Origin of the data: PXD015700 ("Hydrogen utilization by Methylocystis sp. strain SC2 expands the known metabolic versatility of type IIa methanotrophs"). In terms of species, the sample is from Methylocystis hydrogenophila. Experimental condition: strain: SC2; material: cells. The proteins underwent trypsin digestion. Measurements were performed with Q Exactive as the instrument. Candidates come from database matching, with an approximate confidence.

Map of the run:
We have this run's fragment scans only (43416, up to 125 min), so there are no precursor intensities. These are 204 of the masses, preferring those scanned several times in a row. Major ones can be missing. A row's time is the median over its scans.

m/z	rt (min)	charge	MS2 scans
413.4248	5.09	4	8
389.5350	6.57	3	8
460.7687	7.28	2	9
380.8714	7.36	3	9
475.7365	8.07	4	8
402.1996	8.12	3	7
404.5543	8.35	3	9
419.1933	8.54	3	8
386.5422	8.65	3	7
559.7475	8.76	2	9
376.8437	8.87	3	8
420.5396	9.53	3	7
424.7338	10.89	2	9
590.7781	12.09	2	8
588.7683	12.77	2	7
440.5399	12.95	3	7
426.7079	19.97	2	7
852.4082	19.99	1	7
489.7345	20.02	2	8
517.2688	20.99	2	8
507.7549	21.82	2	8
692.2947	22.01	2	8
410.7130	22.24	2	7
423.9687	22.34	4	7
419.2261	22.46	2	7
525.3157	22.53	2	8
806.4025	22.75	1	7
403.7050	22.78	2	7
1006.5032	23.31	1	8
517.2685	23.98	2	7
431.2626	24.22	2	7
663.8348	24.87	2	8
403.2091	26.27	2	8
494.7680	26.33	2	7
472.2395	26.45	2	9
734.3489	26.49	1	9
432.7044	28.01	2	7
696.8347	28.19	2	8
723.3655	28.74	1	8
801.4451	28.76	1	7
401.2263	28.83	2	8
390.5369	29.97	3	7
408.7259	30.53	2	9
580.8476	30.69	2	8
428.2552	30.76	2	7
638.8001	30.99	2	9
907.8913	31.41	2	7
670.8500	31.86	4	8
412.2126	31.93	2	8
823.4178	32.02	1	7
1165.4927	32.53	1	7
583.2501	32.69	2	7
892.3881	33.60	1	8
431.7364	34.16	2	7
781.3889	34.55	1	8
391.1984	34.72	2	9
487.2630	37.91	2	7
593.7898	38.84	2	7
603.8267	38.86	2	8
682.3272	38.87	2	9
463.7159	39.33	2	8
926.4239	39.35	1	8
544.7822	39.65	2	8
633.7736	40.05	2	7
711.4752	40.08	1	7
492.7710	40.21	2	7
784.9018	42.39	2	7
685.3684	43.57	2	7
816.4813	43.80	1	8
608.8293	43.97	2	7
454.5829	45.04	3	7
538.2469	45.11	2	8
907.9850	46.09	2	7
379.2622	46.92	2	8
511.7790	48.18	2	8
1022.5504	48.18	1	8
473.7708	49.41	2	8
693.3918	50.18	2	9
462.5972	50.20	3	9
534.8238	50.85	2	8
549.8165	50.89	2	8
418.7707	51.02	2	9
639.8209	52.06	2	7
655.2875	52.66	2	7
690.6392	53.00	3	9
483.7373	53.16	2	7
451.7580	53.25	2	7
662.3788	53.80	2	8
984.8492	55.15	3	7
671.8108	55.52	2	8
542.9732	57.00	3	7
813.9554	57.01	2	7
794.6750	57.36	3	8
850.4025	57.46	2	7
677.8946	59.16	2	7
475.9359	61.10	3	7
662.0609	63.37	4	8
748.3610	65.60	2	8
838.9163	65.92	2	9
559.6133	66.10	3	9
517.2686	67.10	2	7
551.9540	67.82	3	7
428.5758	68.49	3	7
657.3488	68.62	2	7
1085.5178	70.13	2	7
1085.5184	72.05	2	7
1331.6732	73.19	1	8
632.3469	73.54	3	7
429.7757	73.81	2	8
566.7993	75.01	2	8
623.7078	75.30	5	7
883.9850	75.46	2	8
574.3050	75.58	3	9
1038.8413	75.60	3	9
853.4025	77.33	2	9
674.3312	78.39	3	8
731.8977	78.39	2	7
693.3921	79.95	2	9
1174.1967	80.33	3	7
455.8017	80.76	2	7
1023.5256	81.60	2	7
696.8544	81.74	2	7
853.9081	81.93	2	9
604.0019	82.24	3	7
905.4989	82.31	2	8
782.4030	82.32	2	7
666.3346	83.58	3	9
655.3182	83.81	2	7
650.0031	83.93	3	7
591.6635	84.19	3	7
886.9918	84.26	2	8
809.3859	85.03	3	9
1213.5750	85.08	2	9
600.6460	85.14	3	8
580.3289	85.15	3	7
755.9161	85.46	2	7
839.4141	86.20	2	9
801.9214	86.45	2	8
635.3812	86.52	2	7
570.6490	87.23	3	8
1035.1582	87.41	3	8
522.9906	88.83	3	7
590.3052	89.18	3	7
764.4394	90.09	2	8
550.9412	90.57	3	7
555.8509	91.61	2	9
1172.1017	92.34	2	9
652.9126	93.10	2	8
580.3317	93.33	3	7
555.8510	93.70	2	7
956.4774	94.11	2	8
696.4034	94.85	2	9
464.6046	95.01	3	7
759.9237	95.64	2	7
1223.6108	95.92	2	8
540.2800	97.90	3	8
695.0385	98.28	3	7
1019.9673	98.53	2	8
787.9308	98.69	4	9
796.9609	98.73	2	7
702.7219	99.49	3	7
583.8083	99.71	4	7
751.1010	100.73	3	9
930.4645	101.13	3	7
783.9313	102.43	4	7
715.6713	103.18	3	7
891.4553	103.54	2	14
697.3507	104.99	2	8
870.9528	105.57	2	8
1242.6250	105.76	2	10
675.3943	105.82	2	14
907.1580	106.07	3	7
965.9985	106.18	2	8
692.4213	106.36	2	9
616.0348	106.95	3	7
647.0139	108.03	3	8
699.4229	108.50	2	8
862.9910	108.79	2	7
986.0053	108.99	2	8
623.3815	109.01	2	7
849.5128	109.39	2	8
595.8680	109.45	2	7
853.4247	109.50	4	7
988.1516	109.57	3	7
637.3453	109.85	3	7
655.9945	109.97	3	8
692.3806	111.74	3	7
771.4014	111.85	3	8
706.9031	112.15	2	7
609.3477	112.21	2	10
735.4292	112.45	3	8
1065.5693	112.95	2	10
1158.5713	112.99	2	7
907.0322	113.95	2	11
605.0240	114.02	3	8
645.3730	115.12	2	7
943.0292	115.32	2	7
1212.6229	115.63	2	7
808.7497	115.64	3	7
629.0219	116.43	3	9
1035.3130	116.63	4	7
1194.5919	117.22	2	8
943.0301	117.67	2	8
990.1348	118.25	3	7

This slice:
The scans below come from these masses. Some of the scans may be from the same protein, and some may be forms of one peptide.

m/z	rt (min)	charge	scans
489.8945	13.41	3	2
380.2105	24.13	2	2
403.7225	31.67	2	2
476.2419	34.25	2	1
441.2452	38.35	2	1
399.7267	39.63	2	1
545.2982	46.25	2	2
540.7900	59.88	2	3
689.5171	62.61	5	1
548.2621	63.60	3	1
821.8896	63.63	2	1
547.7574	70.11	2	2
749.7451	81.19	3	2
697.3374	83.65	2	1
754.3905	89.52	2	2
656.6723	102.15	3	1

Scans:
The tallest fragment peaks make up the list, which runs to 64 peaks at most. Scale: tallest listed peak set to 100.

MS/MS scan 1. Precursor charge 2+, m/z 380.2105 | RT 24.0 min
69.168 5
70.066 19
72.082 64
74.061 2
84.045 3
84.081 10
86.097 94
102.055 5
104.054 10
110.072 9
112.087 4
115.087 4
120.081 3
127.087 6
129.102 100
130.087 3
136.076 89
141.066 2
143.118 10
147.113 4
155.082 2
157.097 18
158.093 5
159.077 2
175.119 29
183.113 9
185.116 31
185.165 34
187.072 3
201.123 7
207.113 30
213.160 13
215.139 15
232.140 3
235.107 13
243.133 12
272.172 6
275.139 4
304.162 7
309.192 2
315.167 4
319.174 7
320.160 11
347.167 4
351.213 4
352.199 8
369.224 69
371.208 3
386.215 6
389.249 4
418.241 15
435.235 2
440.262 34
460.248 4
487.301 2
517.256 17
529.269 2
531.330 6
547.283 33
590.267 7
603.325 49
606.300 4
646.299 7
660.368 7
Match: GVYAPPR
Match confidence: 0.98
Source protein: Acetolactate synthase (F7D13_08430, A0ABX6ELI8, Methylocystis rosea)
Interpreted peaks:
70.066,Imm-P
72.082,Imm-V
112.087,Imm-R-NH3
129.102,a2+
136.076,Imm-Y
157.097,b2+
158.093,y1-NH3+
175.119,y1+
207.113,int. YA-CO
235.107,int. YA
272.172,y2+
320.160,b3+
351.213,y3-H2O+
352.199,y3-NH3+
369.224,y3+
371.208,prec-H2O++
440.262,y4+
603.325,y5+
Further peaks fit a co-eluting peptide: VLEVSGR, 2+, precursor 380.22. Ions: b2+ 213.160, y2+ 232.140, y3+ 319.174, y4+ 418.241, y5+ 547.283, y6+ 660.368

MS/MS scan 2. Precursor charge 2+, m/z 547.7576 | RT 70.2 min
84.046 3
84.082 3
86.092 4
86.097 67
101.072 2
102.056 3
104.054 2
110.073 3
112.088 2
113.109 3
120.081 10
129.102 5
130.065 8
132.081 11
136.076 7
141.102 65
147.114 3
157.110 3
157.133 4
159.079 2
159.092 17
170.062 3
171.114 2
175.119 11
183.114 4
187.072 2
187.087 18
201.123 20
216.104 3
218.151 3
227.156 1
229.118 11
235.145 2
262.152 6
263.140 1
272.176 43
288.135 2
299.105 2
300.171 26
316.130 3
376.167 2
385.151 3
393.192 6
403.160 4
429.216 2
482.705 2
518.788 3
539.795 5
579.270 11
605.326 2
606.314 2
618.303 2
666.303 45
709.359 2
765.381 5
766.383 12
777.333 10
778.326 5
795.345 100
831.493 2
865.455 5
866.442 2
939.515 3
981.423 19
Match: LWESWMSR
Match confidence: 0.99
Source protein: Tyrosinase family protein (F7D13_00450, A0ABX6ECD1, Methylocystis rosea)
Interpreted peaks:
86.097,Imm-L/I
102.056,Imm-E
104.054,Imm-M
112.088,Imm-R-NH3
157.110,y1-H2O+
159.092,Imm-W
175.119,y1+
262.152,y2+
272.176,a2+
288.135,int. WE-CO
300.171,b2+
316.130,int. WE
376.167,y3-NH3+
385.151,int. WES-H2O
393.192,y3+
403.160,int. WES
429.216,b3+
482.705,y7-NH3++
579.270,y4+
666.303,y5+
777.333,y6-H2O+
778.326,y6-NH3+
795.345,y6+
981.423,y7+

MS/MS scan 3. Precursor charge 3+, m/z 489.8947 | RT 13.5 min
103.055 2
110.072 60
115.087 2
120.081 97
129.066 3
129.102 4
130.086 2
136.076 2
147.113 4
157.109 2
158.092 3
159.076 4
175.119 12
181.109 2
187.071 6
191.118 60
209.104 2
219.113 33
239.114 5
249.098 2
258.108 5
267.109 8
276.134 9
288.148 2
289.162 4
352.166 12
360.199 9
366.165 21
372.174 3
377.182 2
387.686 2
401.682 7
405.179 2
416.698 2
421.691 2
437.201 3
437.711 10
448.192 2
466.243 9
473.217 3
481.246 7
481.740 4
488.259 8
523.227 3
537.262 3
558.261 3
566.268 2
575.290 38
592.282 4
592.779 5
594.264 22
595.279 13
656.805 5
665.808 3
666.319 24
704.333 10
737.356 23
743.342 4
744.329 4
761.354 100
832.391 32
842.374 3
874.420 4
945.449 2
Match: HEQGAAHAAEGYAR
Match confidence: 0.99
Source protein: Acetolactate synthase (F7D13_08430, A0ABX6ELI8, Methylocystis rosea)
Interpreted peaks:
110.072,Imm-H
136.076,Imm-Y
157.109,y1-H2O+
158.092,y1-NH3+
175.119,y1+
239.114,a2+
249.098,b2-H2O+
258.108,int. AEG
267.109,b2+
366.165,b7++
401.682,b8++
437.201,b9++
437.711,y8++
466.243,y4+
523.227,b5+
537.262,y11++
566.268,a6+
592.282,y12-H2O++
592.779,y12-NH3++
594.264,b6+
595.279,y5+
656.805,y13-H2O++
665.808,y13++
666.319,y6+
737.356,y7+
874.420,y8+
945.449,y9+

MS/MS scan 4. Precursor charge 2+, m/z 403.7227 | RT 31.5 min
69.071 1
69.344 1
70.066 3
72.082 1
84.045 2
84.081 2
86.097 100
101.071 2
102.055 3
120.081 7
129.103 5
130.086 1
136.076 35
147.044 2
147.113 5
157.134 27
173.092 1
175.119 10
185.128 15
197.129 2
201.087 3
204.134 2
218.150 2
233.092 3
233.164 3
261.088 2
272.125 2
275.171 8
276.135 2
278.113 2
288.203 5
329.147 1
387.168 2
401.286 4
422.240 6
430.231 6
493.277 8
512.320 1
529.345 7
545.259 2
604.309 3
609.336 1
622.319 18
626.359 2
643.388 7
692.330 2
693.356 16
Match: LAEAFGAK
Match confidence: 0.99
Source protein: Acetolactate synthase (F7D13_08430, A0ABX6ELI8, Methylocystis rosea)
Interpreted peaks:
84.045,Imm-E-H2O
84.081,Imm-K-NH3
86.097,Imm-L/I
102.055,Imm-E
120.081,Imm-F
129.103,y1-H2O+
130.086,y1-NH3+
147.113,y1+
157.134,a2+
173.092,int. AE-CO
185.128,b2+
201.087,int. AE
218.150,y2+
272.125,int. AEA
275.171,y3+
276.135,int. AFG
422.240,y4+
493.277,y5+
604.309,y6-H2O+
622.319,y6+
693.356,y7+

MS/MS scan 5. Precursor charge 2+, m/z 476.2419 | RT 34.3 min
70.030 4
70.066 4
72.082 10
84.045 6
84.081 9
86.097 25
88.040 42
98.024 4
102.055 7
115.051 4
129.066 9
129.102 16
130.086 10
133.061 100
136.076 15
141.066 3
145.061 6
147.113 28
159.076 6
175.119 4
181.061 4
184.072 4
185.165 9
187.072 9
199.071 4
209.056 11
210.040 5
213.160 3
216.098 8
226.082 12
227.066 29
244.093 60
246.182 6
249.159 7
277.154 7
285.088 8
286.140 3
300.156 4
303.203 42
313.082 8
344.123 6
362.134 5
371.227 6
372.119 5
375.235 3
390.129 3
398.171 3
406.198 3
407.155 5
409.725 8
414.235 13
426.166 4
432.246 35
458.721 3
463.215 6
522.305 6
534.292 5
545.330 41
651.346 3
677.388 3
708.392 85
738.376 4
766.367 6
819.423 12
Match: DQYIEGVK
Match confidence: 0.99
Source protein: Tyrosinase family protein (F7D13_00450, A0ABX6ECD1, Methylocystis rosea)
Interpreted peaks:
72.082,Imm-V
84.045,Imm-E-H2O
84.081,Imm-K-NH3
86.097,Imm-L/I
88.040,a1+
102.055,Imm-E
129.102,y1-H2O+
130.086,y1-NH3+
136.076,Imm-Y
147.113,y1+
159.076,int. EG-CO
187.072,int. EG
216.098,a2+
226.082,b2-H2O+
227.066,b2-NH3+
244.093,b2+
246.182,y2+
249.159,int. YI-CO
277.154,int. YI
286.140,int. EGV
300.156,int. IEG
303.203,y3+
390.129,b3-NH3+
406.198,int. YIE
407.155,b3+
409.725,y7-H2O++
414.235,y4-H2O+
432.246,y4+
463.215,int. YIEG
545.330,y5+
708.392,y6+
819.423,y7-NH3+

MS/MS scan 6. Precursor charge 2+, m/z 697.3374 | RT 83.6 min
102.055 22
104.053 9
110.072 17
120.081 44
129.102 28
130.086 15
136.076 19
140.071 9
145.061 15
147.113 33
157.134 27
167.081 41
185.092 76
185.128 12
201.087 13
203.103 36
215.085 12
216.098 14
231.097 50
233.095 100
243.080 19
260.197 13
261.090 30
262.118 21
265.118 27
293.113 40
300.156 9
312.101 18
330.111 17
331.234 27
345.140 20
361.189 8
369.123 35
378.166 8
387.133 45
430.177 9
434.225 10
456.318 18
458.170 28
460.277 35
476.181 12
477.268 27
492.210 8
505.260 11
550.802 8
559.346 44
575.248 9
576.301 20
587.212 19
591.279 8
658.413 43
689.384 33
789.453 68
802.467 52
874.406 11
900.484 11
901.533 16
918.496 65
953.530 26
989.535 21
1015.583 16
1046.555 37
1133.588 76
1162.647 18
Match: EMSGAEMVVEALK
Match confidence: 0.99
Source protein: Acetolactate synthase (F7D13_08430, A0ABX6ELI8, Methylocystis rosea)
Interpreted peaks:
102.055,a1+
104.053,Imm-M
129.102,y1-H2O+
130.086,y1-NH3+
145.061,int. SG
147.113,y1+
157.134,int. AL-CO
185.128,int. AL
201.087,int. AE
216.098,int. SGA
233.095,a2+
243.080,b2-H2O+
260.197,y2+
261.090,b2+
300.156,int. VEA
330.111,b3-H2O+
331.234,y3+
345.140,int. SGAE
387.133,b4-H2O+
458.170,b5-H2O+
460.277,y4+
476.181,b5+
559.346,y5+
587.212,b6-H2O+
658.413,y6+
789.453,y7+
900.484,y8-H2O+
918.496,y8+
989.535,y9+
1046.555,y10+
1133.588,y11+
Further peaks fit a co-eluting peptide: TEFNVILAATGEK, 2+, precursor 696.87. Ions: b2+ 231.097, b3+ 378.166, y4+ 434.225, b4+ 492.210, y5+ 505.260, y6+ 576.301, b5+ 591.279, y7+ 689.384, y8+ 802.467, y9+ 901.533, y10+ 1015.583, y11+ 1162.647

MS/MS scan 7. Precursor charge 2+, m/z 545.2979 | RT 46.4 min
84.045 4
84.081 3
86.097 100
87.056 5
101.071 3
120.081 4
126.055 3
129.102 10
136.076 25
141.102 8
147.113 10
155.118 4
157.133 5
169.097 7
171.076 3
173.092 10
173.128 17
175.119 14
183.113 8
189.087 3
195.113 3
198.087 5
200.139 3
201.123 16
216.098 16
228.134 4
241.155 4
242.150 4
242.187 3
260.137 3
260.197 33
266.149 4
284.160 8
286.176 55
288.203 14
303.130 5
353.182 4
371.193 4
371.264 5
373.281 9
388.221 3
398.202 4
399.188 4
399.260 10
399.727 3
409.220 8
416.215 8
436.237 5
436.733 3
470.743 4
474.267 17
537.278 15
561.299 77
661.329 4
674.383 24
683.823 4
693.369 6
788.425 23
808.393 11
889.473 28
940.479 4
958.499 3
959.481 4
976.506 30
Match: ISTNISGELR
Match confidence: 0.99
Source protein: Tyrosinase family protein (F7D13_00450, A0ABX6ECD1, Methylocystis rosea)
Interpreted peaks:
84.045,Imm-E-H2O
86.097,Imm-L/I
87.056,Imm-N
171.076,int. ST-H2O
173.128,a2+
175.119,y1+
183.113,b2-H2O+
189.087,int. ST
198.087,int. TN-H2O
200.139,int. NI-CO
201.123,b2+
216.098,int. TN
228.134,int. NI
284.160,b3-H2O+
288.203,y2+
303.130,int. STN
388.221,a4+
398.202,b4-H2O+
399.188,b4-NH3+
416.215,b4+
436.237,y8-H2O++
474.267,y4+
561.299,y5+
674.383,y6+
788.425,y7+
889.473,y8+
958.499,y9-H2O+
959.481,y9-NH3+
976.506,y9+
Further peaks fit a co-eluting peptide: APPPPGGSYDGVQSFR, 3+, precursor 544.60. Ions: b2+ 169.097, b3+ 266.149, y3+ 409.220, y4+ 537.278, b8+ 661.329, y6+ 693.369, y7+ 808.393

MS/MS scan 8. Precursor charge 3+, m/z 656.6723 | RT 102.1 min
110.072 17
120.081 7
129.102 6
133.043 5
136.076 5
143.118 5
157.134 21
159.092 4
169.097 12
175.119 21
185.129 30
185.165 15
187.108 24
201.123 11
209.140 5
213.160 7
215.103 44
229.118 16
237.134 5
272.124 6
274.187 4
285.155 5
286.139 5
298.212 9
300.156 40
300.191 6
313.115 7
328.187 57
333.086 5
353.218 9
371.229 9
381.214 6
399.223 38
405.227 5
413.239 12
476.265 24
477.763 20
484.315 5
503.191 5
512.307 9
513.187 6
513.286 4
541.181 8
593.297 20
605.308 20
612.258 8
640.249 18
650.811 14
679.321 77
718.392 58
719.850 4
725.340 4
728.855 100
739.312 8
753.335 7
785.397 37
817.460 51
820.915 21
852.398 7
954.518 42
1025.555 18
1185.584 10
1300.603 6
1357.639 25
Match: VDLAIVGDC(cam)AHVLEAMVR
Match confidence: 0.99
Source protein: Acetolactate synthase (F7D13_08430, A0ABX6ELI8, Methylocystis rosea)
Interpreted peaks:
110.072,Imm-H
133.043,Imm-C(cam)
157.134,int. LA-CO
175.119,y1+
185.129,int. LA
185.165,int. IV-CO
187.108,a2+
201.123,int. DL-CO
209.140,int. HV-CO
213.160,int. IV
215.103,b2+
229.118,int. DL
237.134,int. HV
272.124,int. VGD
274.187,y2+
298.212,int. LAI
300.156,int. DLA
300.191,a3+
328.187,b3+
333.086,int. GDC(cam)
371.229,a4+
381.214,b4-H2O+
399.223,b4+
405.227,y3+
413.239,int. DLAI
476.265,y4+
477.763,y8++
484.315,a5+
512.307,b5+
513.286,y9++
593.297,y10++
605.308,y5+
650.811,y11++
679.321,y12++
718.392,y6+
719.850,y13-H2O++
728.855,y13++
785.397,y14++
817.460,y7+
820.915,y15++
954.518,y8+
1025.555,y9+
1185.584,y10+
1300.603,y11+
1357.639,y12+

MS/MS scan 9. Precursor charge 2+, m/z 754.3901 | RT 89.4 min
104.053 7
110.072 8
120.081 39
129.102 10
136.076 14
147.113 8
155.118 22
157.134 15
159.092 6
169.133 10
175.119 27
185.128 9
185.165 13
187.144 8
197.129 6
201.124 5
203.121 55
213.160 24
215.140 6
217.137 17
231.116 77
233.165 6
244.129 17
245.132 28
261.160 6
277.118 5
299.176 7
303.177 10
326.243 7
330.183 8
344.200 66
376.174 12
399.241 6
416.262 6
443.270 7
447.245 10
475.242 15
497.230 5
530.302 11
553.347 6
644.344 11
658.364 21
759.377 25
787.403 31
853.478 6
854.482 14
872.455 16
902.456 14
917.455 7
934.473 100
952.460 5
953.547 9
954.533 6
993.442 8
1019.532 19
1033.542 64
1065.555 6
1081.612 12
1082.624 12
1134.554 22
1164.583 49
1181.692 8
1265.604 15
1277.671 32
Match: VMLMVFEQNLQR
Match confidence: 0.99
Source protein: Tyrosinase family protein (F7D13_00450, A0ABX6ECD1, Methylocystis rosea)
Interpreted peaks:
104.053,Imm-M
120.081,Imm-F
175.119,y1+
203.121,a2+
217.137,int. ML-CO
231.116,b2+
245.132,int. ML
277.118,int. FE
303.177,y2+
344.200,b3+
376.174,int. MLM
416.262,y3+
447.245,a4+
475.242,b4+
530.302,y4+
658.364,y5+
787.403,y6+
917.455,y7-NH3+
934.473,y7+
1033.542,y8+
1164.583,y9+
1277.671,y10+

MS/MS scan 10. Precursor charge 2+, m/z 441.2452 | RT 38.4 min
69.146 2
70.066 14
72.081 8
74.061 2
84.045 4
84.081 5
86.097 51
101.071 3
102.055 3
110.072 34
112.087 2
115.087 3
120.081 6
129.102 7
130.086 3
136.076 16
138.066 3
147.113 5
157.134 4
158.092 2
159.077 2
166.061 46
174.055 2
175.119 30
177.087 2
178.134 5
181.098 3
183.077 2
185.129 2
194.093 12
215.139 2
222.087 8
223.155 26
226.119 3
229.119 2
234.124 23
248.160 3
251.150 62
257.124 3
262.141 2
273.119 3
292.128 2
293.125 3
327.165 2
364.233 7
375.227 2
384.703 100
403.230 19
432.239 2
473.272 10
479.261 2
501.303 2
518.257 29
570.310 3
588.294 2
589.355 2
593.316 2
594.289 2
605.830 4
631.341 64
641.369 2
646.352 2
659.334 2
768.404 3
Match: IHIDIDR
Match confidence: 0.99
Source protein: Acetolactate synthase (F7D13_08430, A0ABX6ELI8, Methylocystis rosea)
Interpreted peaks:
86.097,Imm-L/I
110.072,Imm-H
112.087,Imm-R-NH3
158.092,y1-NH3+
175.119,y1+
223.155,a2+
229.119,int. ID
251.150,b2+
273.119,y2-NH3+
364.233,b3+
384.703,y6++
403.230,y3+
432.239,prec-H2O++
479.261,b4+
518.257,y4+
631.341,y5+
768.404,y6+

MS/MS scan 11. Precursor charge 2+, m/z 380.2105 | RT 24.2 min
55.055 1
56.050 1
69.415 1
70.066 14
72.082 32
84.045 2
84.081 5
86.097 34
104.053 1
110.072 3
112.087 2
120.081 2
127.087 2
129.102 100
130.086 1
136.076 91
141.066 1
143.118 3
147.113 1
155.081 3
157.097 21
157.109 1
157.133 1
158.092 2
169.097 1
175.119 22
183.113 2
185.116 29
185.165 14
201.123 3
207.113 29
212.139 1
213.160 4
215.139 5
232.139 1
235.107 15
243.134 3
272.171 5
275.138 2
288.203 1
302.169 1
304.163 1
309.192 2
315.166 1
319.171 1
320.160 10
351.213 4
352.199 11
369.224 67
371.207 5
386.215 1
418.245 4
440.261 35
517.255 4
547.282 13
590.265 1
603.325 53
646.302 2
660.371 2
The same precursor as scan 1 and at about the same time. The peaks in common include scan 1's b2+, b3+, y1+, y2+, y3+, y4+ and y5+.
Match: GVYAPPR
Match confidence: 0.98
Source protein: Acetolactate synthase (F7D13_08430, A0ABX6ELI8, Methylocystis rosea)
Interpreted peaks:
70.066,Imm-P
72.082,Imm-V
112.087,Imm-R-NH3
129.102,a2+
136.076,Imm-Y
157.097,b2+
157.109,y1-H2O+
158.092,y1-NH3+
169.097,int. AP
175.119,y1+
207.113,int. YA-CO
235.107,int. YA
272.171,y2+
302.169,y5++
320.160,b3+
351.213,y3-H2O+
352.199,y3-NH3+
369.224,y3+
371.207,prec-H2O++
440.261,y4+
603.325,y5+

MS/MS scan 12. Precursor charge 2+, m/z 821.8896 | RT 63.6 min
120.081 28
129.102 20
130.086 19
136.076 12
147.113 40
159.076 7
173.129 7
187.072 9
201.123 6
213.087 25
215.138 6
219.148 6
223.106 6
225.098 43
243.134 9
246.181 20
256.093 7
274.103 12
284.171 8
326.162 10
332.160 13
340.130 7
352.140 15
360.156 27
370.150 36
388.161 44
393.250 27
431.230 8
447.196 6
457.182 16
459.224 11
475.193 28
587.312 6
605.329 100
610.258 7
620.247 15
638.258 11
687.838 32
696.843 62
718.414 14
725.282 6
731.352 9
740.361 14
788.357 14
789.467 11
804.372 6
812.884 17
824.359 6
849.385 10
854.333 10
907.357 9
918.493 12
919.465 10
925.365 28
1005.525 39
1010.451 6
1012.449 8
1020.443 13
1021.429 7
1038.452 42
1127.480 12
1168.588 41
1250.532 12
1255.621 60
Match: YSHSYSEALPDFVK
Match confidence: 0.99
Source protein: Acetolactate synthase (F7D13_08430, A0ABX6ELI8, Methylocystis rosea)
Interpreted peaks:
120.081,Imm-F
129.102,y1-H2O+
130.086,y1-NH3+
136.076,Imm-Y
147.113,y1+
213.087,int. PD
223.106,a2+
225.098,int. SH
246.181,y2+
360.156,int. PDF
370.150,b3-H2O+
388.161,b3+
393.250,y3+
447.196,a4+
457.182,b4-H2O+
459.224,int. PDFV
475.193,b4+
605.329,y5+
610.258,a5+
620.247,b5-H2O+
638.258,b5+
687.838,y12-H2O++
696.843,y12++
718.414,y6+
725.282,b6+
731.352,y13-H2O++
740.361,y13++
812.884,prec-H2O++
854.333,b7+
907.357,b8-H2O+
918.493,y8+
925.365,b8+
1005.525,y9+
1010.451,a9+
1020.443,b9-H2O+
1038.452,b9+
1168.588,y10+
1250.532,b11+
1255.621,y11+
Further peaks fit a co-eluting peptide: GESLEDYWDYTHK, 2+, precursor 821.85. Ions: b2+ 187.072, b3+ 274.103, y2+ 284.171, y6+ 849.385, y7+ 1012.449, y8+ 1127.480

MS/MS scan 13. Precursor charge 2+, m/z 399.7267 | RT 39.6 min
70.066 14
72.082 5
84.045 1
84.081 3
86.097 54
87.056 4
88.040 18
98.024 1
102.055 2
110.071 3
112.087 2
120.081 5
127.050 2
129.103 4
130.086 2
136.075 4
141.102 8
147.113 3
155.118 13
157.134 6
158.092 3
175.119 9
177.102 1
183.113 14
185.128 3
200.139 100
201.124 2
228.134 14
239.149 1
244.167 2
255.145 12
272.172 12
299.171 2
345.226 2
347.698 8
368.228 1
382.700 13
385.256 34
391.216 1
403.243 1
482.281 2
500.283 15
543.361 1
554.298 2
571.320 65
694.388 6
Match: NIADLPR
Match confidence: 0.99
Source protein: Acetolactate synthase (F7D13_08430, A0ABX6ELI8, Methylocystis rosea)
Interpreted peaks:
70.066,Imm-P
86.097,Imm-L/I
87.056,a1+
88.040,Imm-D
112.087,Imm-R-NH3
157.134,int. IA-CO
158.092,y1-NH3+
175.119,y1+
185.128,int. IA
200.139,a2+
228.134,b2+
255.145,y2-NH3+
272.172,y2+
299.171,b3+
368.228,y3-NH3+
385.256,y3+
391.216,prec-NH3++
500.283,y4+
554.298,y5-NH3+
571.320,y5+

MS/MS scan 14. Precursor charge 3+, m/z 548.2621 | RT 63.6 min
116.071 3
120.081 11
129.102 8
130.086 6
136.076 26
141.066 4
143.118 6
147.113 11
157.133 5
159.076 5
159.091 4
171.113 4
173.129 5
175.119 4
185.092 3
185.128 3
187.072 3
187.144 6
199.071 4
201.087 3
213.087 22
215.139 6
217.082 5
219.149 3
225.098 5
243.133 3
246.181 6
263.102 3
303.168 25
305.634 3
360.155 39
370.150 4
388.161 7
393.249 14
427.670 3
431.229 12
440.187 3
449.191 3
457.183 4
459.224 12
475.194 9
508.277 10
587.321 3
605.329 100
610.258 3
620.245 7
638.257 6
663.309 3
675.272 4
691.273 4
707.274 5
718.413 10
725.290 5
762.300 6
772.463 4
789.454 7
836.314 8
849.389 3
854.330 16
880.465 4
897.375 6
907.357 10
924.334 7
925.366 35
Same neutral mass as scan 12, at another charge and at about the same time. Recurring here: scan 12's b6+, b7+, b8+, y1+, y2+, y3+, y5+ and y6+.
Match: YSHSYSEALPDFVK
Match confidence: 0.99
Source protein: Acetolactate synthase (F7D13_08430, A0ABX6ELI8, Methylocystis rosea)
Interpreted peaks:
120.081,Imm-F
129.102,y1-H2O+
130.086,y1-NH3+
136.076,Imm-Y
147.113,y1+
157.133,int. AL-CO
185.092,int. PD-CO
185.128,int. AL
199.071,int. SE-H2O
201.087,int. EA
213.087,int. PD
217.082,int. SE
225.098,int. SH
246.181,y2+
263.102,int. DF
303.168,y5++
360.155,int. PDF
370.150,b3-H2O+
388.161,b3+
393.249,y3+
427.670,b7++
457.183,b4-H2O+
459.224,int. PDFV
475.194,b4+
508.277,y4+
587.321,y5-H2O+
605.329,y5+
610.258,a5+
620.245,b5-H2O+
638.257,b5+
707.274,b6-H2O+
718.413,y6+
725.290,b6+
789.454,y7+
836.314,b7-H2O+
854.330,b7+
897.375,a8+
907.357,b8-H2O+
925.366,b8+

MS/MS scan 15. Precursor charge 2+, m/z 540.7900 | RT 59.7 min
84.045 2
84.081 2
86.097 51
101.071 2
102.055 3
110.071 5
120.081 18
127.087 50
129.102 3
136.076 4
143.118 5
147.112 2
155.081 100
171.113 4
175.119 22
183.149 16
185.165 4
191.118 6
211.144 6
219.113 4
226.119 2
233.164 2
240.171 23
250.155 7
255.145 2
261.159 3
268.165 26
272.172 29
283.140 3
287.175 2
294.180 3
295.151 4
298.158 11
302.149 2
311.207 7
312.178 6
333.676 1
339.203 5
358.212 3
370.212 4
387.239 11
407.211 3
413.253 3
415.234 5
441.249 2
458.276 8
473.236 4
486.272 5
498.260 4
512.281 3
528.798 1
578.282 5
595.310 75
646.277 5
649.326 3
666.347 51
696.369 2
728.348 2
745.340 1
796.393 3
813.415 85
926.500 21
Match: GPIFAPWHR
Match confidence: 0.99
Source protein: Tyrosinase family protein (F7D13_00450, A0ABX6ECD1, Methylocystis rosea)
Interpreted peaks:
86.097,Imm-L/I
110.071,Imm-H
120.081,Imm-F
127.087,a2+
155.081,b2+
175.119,y1+
183.149,int. PI-CO
191.118,int. FA-CO
211.144,int. PI
219.113,int. FA
233.164,int. IF-CO
240.171,a3+
250.155,b3-H2O+
261.159,int. IF
268.165,b3+
295.151,y2-NH3+
298.158,y4++
312.178,y2+
333.676,y5++
358.212,int. PIF
387.239,a4+
407.211,y6++
415.234,b4+
458.276,a5+
486.272,b5+
498.260,y3+
512.281,y8++
578.282,y4-NH3+
595.310,y4+
649.326,y5-NH3+
666.347,y5+
796.393,y6-NH3+
813.415,y6+
926.500,y7+

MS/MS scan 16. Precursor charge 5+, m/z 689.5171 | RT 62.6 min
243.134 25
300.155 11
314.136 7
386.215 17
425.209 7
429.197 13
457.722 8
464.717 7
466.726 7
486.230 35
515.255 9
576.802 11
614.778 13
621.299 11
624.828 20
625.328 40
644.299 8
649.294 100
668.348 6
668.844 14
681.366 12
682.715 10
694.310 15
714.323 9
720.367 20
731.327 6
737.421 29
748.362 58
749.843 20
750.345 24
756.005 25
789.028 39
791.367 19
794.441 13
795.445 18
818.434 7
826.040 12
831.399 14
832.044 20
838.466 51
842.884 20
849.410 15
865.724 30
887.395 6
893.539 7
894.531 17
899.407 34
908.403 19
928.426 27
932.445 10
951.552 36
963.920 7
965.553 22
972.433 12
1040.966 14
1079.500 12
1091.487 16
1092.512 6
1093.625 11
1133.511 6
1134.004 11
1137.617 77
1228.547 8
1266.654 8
Match: DRDVYVTTEVGQHQMWAAQHYHFEEPNR
Match confidence: 0.99
Source protein: Acetolactate synthase (F7D13_08430, A0ABX6ELI8, Methylocystis rosea)
Interpreted peaks:
314.136,y5-NH3++
386.215,y3+
425.209,b7++
464.717,y7++
466.726,b8-H2O++
486.230,b4+
515.255,y4+
614.778,y9++
621.299,a5+
644.299,y5+
649.294,b5+
694.310,y16+++
714.323,y11++
720.367,a6+
748.362,b6+
749.843,y12++
750.345,y12++ 13C
756.005,y18+++
789.028,y19+++
791.367,y6+
831.399,b7-H2O+
832.044,y20+++
842.884,y13++
849.410,b7+
865.724,y21+++
899.407,y22+++
908.403,y14++
928.426,y7+
963.920,y15-NH3++
972.433,y15++
1040.966,y16++
1079.500,b9+
1091.487,y8+
1133.511,y18++
1134.004,y18++ 13C
1228.547,y9+

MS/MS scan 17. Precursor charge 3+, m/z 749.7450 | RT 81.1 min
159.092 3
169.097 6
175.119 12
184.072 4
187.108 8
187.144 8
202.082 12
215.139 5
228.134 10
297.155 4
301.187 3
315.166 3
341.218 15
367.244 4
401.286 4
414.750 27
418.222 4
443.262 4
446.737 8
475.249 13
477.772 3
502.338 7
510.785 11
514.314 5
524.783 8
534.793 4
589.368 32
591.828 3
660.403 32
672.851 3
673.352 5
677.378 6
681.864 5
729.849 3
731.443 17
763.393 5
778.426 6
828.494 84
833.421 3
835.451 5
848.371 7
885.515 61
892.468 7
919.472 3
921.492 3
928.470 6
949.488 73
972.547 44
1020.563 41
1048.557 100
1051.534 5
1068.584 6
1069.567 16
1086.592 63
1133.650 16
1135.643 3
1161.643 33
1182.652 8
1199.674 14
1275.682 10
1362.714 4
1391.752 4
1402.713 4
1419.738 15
Match: RPIFYTGGGVINSGPAASTLLR
Match confidence: 0.99
Source protein: Acetolactate synthase (F7D13_08430, A0ABX6ELI8, Methylocystis rosea)
Interpreted peaks:
169.097,int. PA
175.119,y1+
184.072,int. NS-H2O
187.144,int. TL-CO
202.082,int. NS
215.139,int. TL
228.134,int. IN
297.155,int. GPAA
315.166,int. INS
367.244,b3+
401.286,y3+
414.750,y8++
418.222,b7++
443.262,y9++
446.737,b8++
475.249,b9++
477.772,y10-H2O++
502.338,y4+
514.314,b4+
524.783,b10++
534.793,y11-H2O++
589.368,y5+
591.828,y12-NH3++
660.403,y6+
672.851,b13-H2O++
673.352,b13-NH3++
677.378,b5+
681.864,b13++
731.443,y7+
778.426,b6+
828.494,y8+
835.451,b7+
885.515,y9+
892.468,b8+
921.492,a9+
949.488,b9+
972.547,y10+
1020.563,a10+
1048.557,b10+
1068.584,y11-H2O+
1069.567,y11-NH3+
1086.592,y11+
1133.650,a11+
1161.643,b11+
1182.652,y12-NH3+
1199.674,y12+
1275.682,b12+
1362.714,b13+
1391.752,a14+
1402.713,b14-NH3+
1419.738,b14+

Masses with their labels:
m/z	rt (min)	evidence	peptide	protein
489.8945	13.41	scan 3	HEQGAAHAAEGYAR	Acetolactate synthase (A0ABX6ELI8)
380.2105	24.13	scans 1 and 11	GVYAPPR	Acetolactate synthase (A0ABX6ELI8)
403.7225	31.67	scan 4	LAEAFGAK	Acetolactate synthase (A0ABX6ELI8)
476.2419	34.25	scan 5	DQYIEGVK	Tyrosinase family protein (A0ABX6ECD1)
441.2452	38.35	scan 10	IHIDIDR	Acetolactate synthase (A0ABX6ELI8)
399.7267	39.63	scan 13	NIADLPR	Acetolactate synthase (A0ABX6ELI8)
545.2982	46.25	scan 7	ISTNISGELR	Tyrosinase family protein (A0ABX6ECD1)
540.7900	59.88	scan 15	GPIFAPWHR	Tyrosinase family protein (A0ABX6ECD1)
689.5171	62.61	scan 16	DRDVYVTTEVGQHQMWAAQHYHFEEPNR	Acetolactate synthase (A0ABX6ELI8)
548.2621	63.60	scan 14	YSHSYSEALPDFVK	Acetolactate synthase (A0ABX6ELI8)
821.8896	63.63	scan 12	YSHSYSEALPDFVK	Acetolactate synthase (A0ABX6ELI8)
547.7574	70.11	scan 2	LWESWMSR	Tyrosinase family protein (A0ABX6ECD1)
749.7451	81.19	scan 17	RPIFYTGGGVINSGPAASTLLR	Acetolactate synthase (A0ABX6ELI8)
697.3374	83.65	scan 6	EMSGAEMVVEALK	Acetolactate synthase (A0ABX6ELI8)
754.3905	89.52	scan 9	VMLMVFEQNLQR	Tyrosinase family protein (A0ABX6ECD1)
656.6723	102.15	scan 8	VDLAIVGDC(cam)AHVLEAMVR	Acetolactate synthase (A0ABX6ELI8)

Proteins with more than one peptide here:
- Scans 1, 3, 4, 6, 8, 10, 11, 12, 13, 14, 16 and 17: 10 peptides of Acetolactate synthase (F7D13_08430, A0ABX6ELI8, Methylocystis rosea). These scans cover residues 6-18, 53-66, 137-143, 173-179, 209-230, 304-310, 319-336, 390-417 and 497-518 of its 592 residues.
- Scans 2, 5, 7, 9 and 15: 5 peptides of Tyrosinase family protein (F7D13_00450, A0ABX6ECD1, Methylocystis rosea). These scans cover residues 16-23, 78-98, 160-169 and 264-271 of its 321 residues.